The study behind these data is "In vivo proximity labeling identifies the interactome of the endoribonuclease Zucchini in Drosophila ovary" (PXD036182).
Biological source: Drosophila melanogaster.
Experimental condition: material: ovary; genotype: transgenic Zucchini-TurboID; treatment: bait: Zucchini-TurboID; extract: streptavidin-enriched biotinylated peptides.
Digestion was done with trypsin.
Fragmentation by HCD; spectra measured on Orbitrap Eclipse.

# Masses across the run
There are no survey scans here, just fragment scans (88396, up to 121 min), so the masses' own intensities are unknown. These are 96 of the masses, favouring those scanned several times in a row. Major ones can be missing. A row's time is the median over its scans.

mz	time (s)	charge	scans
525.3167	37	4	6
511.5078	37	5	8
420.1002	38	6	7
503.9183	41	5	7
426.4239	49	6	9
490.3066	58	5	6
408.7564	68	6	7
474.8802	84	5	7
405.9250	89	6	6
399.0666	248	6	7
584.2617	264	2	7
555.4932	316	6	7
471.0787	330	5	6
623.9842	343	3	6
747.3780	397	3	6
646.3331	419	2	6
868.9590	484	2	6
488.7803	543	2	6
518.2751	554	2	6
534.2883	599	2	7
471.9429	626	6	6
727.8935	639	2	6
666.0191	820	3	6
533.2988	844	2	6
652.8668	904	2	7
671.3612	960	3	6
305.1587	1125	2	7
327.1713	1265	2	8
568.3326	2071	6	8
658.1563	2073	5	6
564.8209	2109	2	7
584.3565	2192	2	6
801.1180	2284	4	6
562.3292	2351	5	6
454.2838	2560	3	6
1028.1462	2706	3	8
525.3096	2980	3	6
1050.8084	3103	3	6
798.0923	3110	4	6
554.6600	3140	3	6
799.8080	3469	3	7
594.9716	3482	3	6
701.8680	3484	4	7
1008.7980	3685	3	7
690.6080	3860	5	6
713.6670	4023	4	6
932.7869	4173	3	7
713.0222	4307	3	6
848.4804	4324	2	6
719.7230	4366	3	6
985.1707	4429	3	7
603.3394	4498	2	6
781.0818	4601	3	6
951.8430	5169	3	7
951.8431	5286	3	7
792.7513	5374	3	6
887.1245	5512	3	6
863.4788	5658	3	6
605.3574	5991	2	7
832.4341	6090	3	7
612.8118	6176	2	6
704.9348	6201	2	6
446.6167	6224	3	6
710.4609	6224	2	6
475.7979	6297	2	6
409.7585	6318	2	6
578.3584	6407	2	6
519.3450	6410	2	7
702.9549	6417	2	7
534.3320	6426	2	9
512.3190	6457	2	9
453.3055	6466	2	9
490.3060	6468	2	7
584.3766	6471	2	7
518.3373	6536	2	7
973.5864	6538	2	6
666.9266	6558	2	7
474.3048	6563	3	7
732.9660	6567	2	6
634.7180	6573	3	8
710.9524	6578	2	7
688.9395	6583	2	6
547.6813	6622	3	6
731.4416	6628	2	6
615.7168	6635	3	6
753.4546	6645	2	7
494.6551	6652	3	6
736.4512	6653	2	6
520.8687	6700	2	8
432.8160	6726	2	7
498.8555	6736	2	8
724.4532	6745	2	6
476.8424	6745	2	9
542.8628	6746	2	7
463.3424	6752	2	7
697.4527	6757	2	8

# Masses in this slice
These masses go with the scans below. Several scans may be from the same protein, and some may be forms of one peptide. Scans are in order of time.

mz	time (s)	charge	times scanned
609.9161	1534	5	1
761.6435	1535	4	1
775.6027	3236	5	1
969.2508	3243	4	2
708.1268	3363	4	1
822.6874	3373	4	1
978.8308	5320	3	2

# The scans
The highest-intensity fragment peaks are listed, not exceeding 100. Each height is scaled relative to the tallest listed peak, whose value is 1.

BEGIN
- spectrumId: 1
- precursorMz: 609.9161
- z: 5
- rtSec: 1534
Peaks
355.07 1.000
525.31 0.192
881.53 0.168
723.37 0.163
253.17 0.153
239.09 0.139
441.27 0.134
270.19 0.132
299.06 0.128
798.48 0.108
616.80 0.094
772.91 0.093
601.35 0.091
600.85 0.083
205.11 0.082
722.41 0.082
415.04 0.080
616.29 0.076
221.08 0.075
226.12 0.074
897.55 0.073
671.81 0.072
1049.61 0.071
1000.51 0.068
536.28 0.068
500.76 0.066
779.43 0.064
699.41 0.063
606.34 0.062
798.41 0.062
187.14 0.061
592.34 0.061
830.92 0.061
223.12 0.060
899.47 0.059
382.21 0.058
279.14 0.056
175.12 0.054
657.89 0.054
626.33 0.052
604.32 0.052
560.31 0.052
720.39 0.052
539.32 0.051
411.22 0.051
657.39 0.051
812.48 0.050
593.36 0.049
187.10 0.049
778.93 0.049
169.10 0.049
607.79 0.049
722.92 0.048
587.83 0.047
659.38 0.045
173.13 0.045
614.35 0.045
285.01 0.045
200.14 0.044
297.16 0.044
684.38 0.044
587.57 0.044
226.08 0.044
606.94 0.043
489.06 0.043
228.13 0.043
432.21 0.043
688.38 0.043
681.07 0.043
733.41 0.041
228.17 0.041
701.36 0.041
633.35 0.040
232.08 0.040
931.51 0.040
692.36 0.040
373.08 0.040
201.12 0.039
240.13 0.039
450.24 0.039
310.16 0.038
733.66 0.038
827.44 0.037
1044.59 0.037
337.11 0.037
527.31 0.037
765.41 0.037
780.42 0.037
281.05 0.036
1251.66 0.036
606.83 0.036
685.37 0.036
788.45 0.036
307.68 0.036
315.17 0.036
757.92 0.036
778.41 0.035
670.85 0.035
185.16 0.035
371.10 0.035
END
Hits:
1. IRPGPYKIQFLENQQC(+57.02)ATTC(+57.02)VKTYK as its M+2 isotope [95%]
Source protein: Transmembrane 9 superfamily member (TM9SF2, Q9VIK1)
Peak annotations:
| m/z | ion |
|---|---|
| 411.22 | y3 |
| 539.32 | y4 |
| 798.41 | y6 |
| 899.47 | y7 |
| 450.24 | y7^2 |
| 1000.51 | y8 |
| 500.76 | y8^2 |
| 536.28 | y9^2 |
| 616.29 | y10^2 |
| 270.19 | b2 |
| 684.38 | b6 |
| 812.48 | b7 |
| 527.31 | b9^2 |
| 600.85 | b10^2 |
| 657.39 | b11^2 |
| 778.93 | b13^2 |
| 607.79 | y10-NH3^2 |
| 671.81 | y11-NH3^2 |
| 253.17 | b2-NH3 |
| 175.12 | b3-H2O^2 |
| 592.34 | b10-NH3^2 |
| 601.35 | b10^2 M+1 |
| 616.80 | y10^2 M+1 |
| 657.89 | b11^2 M+1 |
| 779.43 | b13^2 M+1 |

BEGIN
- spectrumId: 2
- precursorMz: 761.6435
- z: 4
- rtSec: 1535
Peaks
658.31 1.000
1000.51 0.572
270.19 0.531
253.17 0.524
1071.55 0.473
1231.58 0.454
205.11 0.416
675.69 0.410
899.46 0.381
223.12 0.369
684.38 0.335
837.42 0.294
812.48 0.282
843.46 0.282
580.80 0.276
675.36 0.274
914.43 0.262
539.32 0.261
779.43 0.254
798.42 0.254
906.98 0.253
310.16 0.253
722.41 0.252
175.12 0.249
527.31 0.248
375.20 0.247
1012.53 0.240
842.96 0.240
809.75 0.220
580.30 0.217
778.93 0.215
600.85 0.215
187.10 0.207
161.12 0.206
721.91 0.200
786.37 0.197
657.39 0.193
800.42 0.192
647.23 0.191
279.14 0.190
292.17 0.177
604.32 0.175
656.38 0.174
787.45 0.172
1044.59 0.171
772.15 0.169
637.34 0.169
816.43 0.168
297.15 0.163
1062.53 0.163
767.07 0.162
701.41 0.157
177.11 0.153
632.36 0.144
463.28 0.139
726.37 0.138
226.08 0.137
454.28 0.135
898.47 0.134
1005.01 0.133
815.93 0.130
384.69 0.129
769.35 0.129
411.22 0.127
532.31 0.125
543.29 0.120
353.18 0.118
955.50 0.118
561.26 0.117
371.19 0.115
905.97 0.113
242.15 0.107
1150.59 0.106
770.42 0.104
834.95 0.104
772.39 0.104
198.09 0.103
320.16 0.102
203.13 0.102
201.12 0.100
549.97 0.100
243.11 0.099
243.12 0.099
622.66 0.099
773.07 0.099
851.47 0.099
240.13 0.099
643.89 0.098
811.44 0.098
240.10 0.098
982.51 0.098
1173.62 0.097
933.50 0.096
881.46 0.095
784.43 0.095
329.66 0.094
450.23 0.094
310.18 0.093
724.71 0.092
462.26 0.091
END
Hits:
1. IRPGPYKIQFLENQQC(+57.02)ATTC(+57.02)VKTYK [99%]
Source protein: Transmembrane 9 superfamily member (TM9SF2, Q9VIK1)
Peak annotations:
| m/z | ion |
|---|---|
| 310.18 | y2 |
| 411.22 | y3 |
| 539.32 | y4 |
| 798.42 | y6 |
| 899.46 | y7 |
| 450.23 | y7^2 |
| 1000.51 | y8 |
| 1071.55 | y9 |
| 1231.58 | y10 |
| 270.19 | b2 |
| 684.38 | b6 |
| 812.48 | b7 |
| 463.28 | b8^2 |
| 527.31 | b9^2 |
| 600.85 | b10^2 |
| 657.39 | b11^2 |
| 721.91 | b12^2 |
| 778.93 | b13^2 |
| 842.96 | b14^2 |
| 906.98 | b15^2 |
| 292.17 | y2-H2O |
| 881.46 | y7-H2O |
| 982.51 | y8-H2O |
| 253.17 | b2-NH3 |
| 175.12 | b3-H2O^2 |
| 454.28 | b8-H2O^2 |
| 770.42 | b13-NH3^2 |
| 543.29 | int. PGPYK |
| 656.38 | int. PGPYKI |
| 722.41 | b12^2 M+1 |
| 779.43 | b13^2 M+1 |
| 843.46 | b14^2 M+1 |

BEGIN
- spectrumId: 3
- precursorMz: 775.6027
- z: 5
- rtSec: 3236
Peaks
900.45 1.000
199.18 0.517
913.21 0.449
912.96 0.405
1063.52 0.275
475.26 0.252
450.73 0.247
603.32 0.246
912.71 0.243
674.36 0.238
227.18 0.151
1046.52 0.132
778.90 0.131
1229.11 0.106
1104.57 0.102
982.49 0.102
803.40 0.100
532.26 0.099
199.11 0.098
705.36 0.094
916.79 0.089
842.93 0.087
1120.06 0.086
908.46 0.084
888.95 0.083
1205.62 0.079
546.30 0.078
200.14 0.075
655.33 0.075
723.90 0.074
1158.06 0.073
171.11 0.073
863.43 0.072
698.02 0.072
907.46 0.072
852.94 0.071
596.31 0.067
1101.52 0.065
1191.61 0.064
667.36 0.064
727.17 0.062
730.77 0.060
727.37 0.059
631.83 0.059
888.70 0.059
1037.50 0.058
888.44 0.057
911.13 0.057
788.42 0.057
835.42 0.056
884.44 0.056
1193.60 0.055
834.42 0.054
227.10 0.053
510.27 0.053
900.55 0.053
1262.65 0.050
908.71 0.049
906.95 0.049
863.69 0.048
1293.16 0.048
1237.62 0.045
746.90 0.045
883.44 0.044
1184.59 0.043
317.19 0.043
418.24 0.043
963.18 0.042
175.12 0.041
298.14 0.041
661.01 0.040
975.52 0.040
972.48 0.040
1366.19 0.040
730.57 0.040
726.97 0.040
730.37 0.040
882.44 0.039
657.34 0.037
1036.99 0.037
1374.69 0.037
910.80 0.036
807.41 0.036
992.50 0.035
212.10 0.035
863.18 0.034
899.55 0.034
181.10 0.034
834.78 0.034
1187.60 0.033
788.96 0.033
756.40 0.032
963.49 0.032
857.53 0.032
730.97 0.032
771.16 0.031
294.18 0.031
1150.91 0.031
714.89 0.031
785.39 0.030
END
Hits:
1. LIPTITARFSTETKLEEMQQFFAKYPEAGAGTAAR [99%]
Source protein: Aminopeptidase (CG32473-RB, D3PFE8)
Peak annotations:
| m/z | ion |
|---|---|
| 175.12 | y1 |
| 317.19 | y3 |
| 418.24 | y4 |
| 475.26 | y5 |
| 546.30 | y6 |
| 603.32 | y7 |
| 674.36 | y8 |
| 803.40 | y9 |
| 900.45 | y10 |
| 450.73 | y10^2 |
| 1063.52 | y11 |
| 532.26 | y11^2 |
| 1191.61 | y12 |
| 596.31 | y12^2 |
| 1262.65 | y13 |
| 631.83 | y13^2 |
| 705.36 | y14^2 |
| 778.90 | y15^2 |
| 842.93 | y16^2 |
| 906.95 | y17^2 |
| 972.48 | y18^2 |
| 1036.99 | y19^2 |
| 1101.52 | y20^2 |
| 1158.06 | y21^2 |
| 730.37 | y33^5 |
| 227.18 | b2 |
| 785.39 | y9-H2O |
| 882.44 | y10-H2O |
| 199.18 | a2 |
| 171.11 | int. PT-CO |
| 181.10 | int. PT-H2O |
| 199.11 | int. PT |
| 200.14 | int. AK |
| 227.10 | int. PE |
| 298.14 | int. PEA |
| 510.27 | int. FAKY |
| 730.57 | y33^5 M+1 |
| 730.77 | y33^5 M+2 |
| 730.97 | y33^5 M+3 |
| 883.44 | y10-H2O M+1 |
| 907.46 | y17^2 M+1 |
| 1037.50 | y19^2 M+1 |

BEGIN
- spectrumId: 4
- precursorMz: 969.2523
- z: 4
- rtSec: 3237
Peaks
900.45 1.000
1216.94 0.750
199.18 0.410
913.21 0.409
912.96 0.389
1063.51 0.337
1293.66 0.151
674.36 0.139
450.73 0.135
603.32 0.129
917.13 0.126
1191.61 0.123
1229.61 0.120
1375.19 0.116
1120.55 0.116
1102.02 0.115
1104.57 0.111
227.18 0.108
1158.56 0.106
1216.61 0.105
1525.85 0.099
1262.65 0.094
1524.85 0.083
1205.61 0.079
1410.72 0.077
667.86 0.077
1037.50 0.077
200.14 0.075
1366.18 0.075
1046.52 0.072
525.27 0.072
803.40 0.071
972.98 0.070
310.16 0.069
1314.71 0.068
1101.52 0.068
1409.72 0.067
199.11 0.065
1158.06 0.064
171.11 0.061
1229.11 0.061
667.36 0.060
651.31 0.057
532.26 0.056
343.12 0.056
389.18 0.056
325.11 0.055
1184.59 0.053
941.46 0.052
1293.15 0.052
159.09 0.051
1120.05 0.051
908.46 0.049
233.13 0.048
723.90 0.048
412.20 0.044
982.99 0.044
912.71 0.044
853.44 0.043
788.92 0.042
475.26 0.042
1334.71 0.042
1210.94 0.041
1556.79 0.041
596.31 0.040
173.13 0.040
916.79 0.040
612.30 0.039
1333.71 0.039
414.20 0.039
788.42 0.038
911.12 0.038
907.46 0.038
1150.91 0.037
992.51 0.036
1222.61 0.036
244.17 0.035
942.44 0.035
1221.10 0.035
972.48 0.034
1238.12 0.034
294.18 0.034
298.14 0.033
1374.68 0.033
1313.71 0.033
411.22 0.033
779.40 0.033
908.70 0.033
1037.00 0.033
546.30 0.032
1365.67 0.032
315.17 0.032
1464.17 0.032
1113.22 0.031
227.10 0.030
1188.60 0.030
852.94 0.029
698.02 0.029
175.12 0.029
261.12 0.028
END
Same neutral mass as scan 3, at another charge and at about the same time. Recurring here: that scan's y11^2, y12, y12^2, y13, y18^2, y19^2, y20^2 and y21^2.
Hits:
1. LIPTITARFSTETKLEEMQQFFAKYPEAGAGTAAR [99%]
Source protein: Aminopeptidase (CG32473-RB, D3PFE8)
Peak annotations:
| m/z | ion |
|---|---|
| 175.12 | y1 |
| 475.26 | y5 |
| 546.30 | y6 |
| 603.32 | y7 |
| 674.36 | y8 |
| 803.40 | y9 |
| 900.45 | y10 |
| 450.73 | y10^2 |
| 1063.51 | y11 |
| 532.26 | y11^2 |
| 1191.61 | y12 |
| 596.31 | y12^2 |
| 1262.65 | y13 |
| 1409.72 | y14 |
| 1556.79 | y15 |
| 972.48 | y18^2 |
| 1037.00 | y19^2 |
| 1101.52 | y20^2 |
| 1158.06 | y21^2 |
| 1216.61 | y33^3 |
| 912.71 | y33^4 |
| 227.18 | b2 |
| 1313.71 | b12-NH3 |
| 199.18 | a2 |
| 298.14 | int. PEA |
| 972.98 | y18^2 M+1 |
| 1037.50 | y19^2 M+1 |
| 1102.02 | y20^2 M+1 |
| 1158.56 | y21^2 M+1 |
| 1410.72 | y14 M+1 |

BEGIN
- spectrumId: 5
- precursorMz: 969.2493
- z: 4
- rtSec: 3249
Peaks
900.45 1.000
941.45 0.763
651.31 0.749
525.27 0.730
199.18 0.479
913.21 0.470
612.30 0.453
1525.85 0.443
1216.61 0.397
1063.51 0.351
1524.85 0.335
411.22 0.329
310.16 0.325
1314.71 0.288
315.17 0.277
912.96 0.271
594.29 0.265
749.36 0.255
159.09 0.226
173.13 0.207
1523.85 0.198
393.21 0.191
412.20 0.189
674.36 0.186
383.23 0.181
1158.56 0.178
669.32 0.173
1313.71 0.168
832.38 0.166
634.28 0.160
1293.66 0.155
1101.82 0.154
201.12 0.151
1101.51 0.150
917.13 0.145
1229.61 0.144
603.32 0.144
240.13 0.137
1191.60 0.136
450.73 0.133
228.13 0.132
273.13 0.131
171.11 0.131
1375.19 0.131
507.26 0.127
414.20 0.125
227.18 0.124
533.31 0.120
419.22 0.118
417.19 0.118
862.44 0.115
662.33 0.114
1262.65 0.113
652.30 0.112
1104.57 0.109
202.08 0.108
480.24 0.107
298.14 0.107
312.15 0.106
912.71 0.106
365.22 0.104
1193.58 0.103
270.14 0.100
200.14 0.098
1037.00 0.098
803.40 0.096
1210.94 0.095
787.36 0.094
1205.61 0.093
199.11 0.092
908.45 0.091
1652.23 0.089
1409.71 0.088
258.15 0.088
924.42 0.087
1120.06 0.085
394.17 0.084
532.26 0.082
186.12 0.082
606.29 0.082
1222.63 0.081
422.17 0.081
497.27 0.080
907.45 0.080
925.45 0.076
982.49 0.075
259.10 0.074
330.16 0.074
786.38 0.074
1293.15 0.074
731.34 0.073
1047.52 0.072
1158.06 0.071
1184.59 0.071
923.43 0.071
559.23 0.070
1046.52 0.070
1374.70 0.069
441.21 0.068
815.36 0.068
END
The same neutral mass as scan 3, at another charge and at about the same time. Recurring here: scan 3's y10^2, y11, y11^2, y12, y13, y19^2, y20^2 and y21^2.
Hits:
1. LIPTITARFSTETKLEEMQQFFAKYPEAGAGTAAR [90%]
Source protein: Aminopeptidase (CG32473-RB, D3PFE8)
Peak annotations:
| m/z | ion |
|---|---|
| 603.32 | y7 |
| 674.36 | y8 |
| 803.40 | y9 |
| 900.45 | y10 |
| 450.73 | y10^2 |
| 1063.51 | y11 |
| 532.26 | y11^2 |
| 1191.60 | y12 |
| 1262.65 | y13 |
| 1409.71 | y14 |
| 1037.00 | y19^2 |
| 1101.51 | y20^2 |
| 1158.06 | y21^2 |
| 925.45 | y25^3 |
| 1216.61 | y33^3 |
| 912.71 | y33^4 |
| 227.18 | b2 |
| 786.38 | y9-NH3 |
| 1313.71 | b12-NH3 |
| 199.18 | a2 |
| 298.14 | int. PEA |
| 912.96 | y33^4 M+1 |
| 913.21 | y33^4 M+2 |
| 1158.56 | y21^2 M+1 |

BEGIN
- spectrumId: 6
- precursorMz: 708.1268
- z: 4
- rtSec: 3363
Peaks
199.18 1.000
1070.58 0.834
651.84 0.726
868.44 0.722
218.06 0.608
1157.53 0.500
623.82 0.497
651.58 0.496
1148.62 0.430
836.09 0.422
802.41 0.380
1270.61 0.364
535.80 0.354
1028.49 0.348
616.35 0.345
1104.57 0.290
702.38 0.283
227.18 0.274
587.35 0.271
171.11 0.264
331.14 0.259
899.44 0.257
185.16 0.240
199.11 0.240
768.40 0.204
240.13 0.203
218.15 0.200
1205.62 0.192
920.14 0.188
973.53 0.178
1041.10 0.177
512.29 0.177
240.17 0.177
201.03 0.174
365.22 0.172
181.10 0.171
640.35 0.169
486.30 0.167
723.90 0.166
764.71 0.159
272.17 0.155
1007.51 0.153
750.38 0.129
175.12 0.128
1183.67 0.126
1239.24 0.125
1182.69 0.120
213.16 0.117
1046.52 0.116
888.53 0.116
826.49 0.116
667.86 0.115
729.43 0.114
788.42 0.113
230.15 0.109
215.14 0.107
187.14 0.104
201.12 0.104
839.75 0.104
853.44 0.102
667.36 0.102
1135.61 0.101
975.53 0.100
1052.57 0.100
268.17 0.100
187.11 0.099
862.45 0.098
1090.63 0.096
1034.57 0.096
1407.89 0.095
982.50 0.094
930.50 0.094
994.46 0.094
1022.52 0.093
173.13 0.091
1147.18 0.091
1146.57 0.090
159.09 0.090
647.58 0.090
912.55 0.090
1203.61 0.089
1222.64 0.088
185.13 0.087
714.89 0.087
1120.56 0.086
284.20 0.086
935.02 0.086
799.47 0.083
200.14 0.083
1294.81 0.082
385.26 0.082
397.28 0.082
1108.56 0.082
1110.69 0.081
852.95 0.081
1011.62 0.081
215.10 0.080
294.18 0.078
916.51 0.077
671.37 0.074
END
Against scan 5, this peptide measures about 1044.49 Da lighter. Recurring here: scan 5's b2. Shifted by that mass, divided by the ion's charge: scan 5's y14 to 365.22 (y3 here), y33^3 to 868.44 (y22^3 here), y33^4 to 651.58 (y22^4 here).
Hits:
1. LIPTITARFSTETKLEEMQQFFAK [99%]
Source protein: Aminopeptidase (CG32473-RB, D3PFE8)
Peak annotations:
| m/z | ion |
|---|---|
| 218.15 | y2 |
| 365.22 | y3 |
| 512.29 | y4 |
| 640.35 | y5 |
| 768.40 | y6 |
| 899.44 | y7 |
| 1028.49 | y8 |
| 1157.53 | y9 |
| 1270.61 | y10 |
| 750.38 | y12^2 |
| 1146.57 | y19^2 |
| 764.71 | y19^3 |
| 802.41 | y20^3 |
| 836.09 | y21^3 |
| 868.44 | y22^3 |
| 651.58 | y22^4 |
| 227.18 | b2 |
| 200.14 | y2-H2O |
| 201.12 | y2-NH3 |
| 1183.67 | b11-H2O |
| 199.18 | a2 |
| 651.84 | y22^4 M+1 |
Another precursor seems to contribute: GC(+57.02)IVDANM(+15.99)SVLALVVLKKGEKDIPGLTDTTIPR/5 at m/z 708.79, with y1 175.12, b2 218.06, y2 272.17, b3 331.14, y3 385.26, y4 486.30, y5 587.35, y6 702.38, y8 916.51, y9 973.53, y10 1070.58

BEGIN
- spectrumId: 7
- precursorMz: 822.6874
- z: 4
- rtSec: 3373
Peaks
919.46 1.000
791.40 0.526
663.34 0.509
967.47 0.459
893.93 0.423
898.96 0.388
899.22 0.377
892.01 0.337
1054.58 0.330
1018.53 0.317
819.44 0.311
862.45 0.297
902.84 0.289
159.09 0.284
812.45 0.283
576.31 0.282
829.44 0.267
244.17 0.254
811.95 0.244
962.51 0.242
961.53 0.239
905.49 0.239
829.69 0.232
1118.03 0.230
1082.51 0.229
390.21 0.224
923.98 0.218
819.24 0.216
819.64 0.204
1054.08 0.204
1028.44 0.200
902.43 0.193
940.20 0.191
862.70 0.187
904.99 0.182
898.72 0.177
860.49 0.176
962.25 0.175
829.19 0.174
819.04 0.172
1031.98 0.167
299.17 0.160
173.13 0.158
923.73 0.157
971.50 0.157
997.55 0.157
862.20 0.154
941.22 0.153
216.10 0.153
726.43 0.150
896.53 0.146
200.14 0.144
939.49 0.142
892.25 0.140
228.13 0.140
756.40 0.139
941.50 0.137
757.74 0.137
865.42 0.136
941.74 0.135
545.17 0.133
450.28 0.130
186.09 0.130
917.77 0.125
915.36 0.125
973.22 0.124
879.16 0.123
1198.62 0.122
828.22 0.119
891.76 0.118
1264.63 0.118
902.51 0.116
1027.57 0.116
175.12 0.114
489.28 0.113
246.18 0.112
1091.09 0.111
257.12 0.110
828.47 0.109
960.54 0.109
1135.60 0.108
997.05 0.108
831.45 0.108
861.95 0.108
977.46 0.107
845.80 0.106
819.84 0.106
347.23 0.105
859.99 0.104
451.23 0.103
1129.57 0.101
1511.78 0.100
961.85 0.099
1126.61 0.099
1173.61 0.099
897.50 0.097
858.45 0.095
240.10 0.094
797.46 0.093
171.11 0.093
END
Hits:
1. ANIKWLAVNKAQVGEWLANYVQQSSVTNR [99%]
Source protein: Aminopeptidase (CG32473-RB, D3PFE8)
Peak annotations:
| m/z | ion |
|---|---|
| 175.12 | y1 |
| 390.21 | y3 |
| 489.28 | y4 |
| 576.31 | y5 |
| 663.34 | y6 |
| 791.40 | y7 |
| 919.46 | y8 |
| 1018.53 | y9 |
| 186.09 | b2 |
| 299.17 | b3 |
| 726.43 | b6 |
| 797.46 | b7 |
| 896.53 | b8 |
| 811.95 | b15^2 |
| 904.99 | b16^2 |
| 961.53 | b17^2 |
| 997.05 | b18^2 |
| 1054.08 | b19^2 |
| 1135.60 | b20^2 |
| 902.43 | y8-NH3 |
| 451.23 | y8-H2O^2 |
| 967.47 | y17-NH3^2 |
| 1126.61 | b20-H2O^2 |
| 159.09 | imm. W |
| 812.45 | b15^2 M+1 |
| 905.49 | b16^2 M+1 |
| 997.55 | b18^2 M+1 |
| 1054.58 | b19^2 M+1 |

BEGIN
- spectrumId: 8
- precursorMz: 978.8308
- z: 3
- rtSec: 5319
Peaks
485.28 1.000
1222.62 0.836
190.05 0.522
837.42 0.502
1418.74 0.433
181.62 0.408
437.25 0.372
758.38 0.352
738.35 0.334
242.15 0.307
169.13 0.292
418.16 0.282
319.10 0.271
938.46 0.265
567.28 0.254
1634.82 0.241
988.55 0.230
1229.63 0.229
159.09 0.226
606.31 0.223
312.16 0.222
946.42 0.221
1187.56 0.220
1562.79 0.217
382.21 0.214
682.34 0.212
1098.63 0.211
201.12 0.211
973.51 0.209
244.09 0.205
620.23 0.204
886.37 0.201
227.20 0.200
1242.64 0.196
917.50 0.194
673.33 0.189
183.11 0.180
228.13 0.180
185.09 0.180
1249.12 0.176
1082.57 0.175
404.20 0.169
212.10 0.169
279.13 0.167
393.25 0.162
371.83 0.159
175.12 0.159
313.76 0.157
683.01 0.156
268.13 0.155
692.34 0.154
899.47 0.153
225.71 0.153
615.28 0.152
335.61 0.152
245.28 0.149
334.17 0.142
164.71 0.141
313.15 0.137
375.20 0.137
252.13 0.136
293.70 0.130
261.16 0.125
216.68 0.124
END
Hits:
1. QDYFTLLGYISTNPVGQSLVWDYVR [90%]
Source protein: Aminopeptidase (CG32473-RB, D3PFE8)
Peak annotations:
| m/z | ion |
|---|---|
| 175.12 | y1 |
| 437.25 | y3 |
| 738.35 | y5 |
| 837.42 | y6 |
| 1222.62 | y10 |
| 1418.74 | y12 |
| 244.09 | b2 |
| 938.46 | b8 |
| 268.13 | y4-NH3^2 |
| 758.38 | y13-NH3^2 |
| 334.17 | int. LGY |
| 382.21 | int. PVGQ |
| 159.09 | imm. W |

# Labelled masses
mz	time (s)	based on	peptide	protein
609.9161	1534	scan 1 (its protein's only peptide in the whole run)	IRPGPYKIQFLENQQC(+57.02)ATTC(+57.02)VKTYK as its M+2 isotope	TM9SF2 (rests on one peptide)
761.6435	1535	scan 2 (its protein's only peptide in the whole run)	IRPGPYKIQFLENQQC(+57.02)ATTC(+57.02)VKTYK	TM9SF2 (rests on one peptide)
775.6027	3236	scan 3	LIPTITARFSTETKLEEMQQFFAKYPEAGAGTAAR	Aminopeptidase (D3PFE8)
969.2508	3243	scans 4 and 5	LIPTITARFSTETKLEEMQQFFAKYPEAGAGTAAR	Aminopeptidase (D3PFE8)
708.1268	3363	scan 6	LIPTITARFSTETKLEEMQQFFAK	Aminopeptidase (D3PFE8)
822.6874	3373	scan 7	ANIKWLAVNKAQVGEWLANYVQQSSVTNR	Aminopeptidase (D3PFE8)
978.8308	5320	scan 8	QDYFTLLGYISTNPVGQSLVWDYVR	Aminopeptidase (D3PFE8)

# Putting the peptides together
- Scans 3, 4, 5, 6, 7 and 8: 4 peptides of Aminopeptidase (CG32473-RB, D3PFE8). These scans cover residues 824-848, 868-902 and 911-939 of its 941 residues.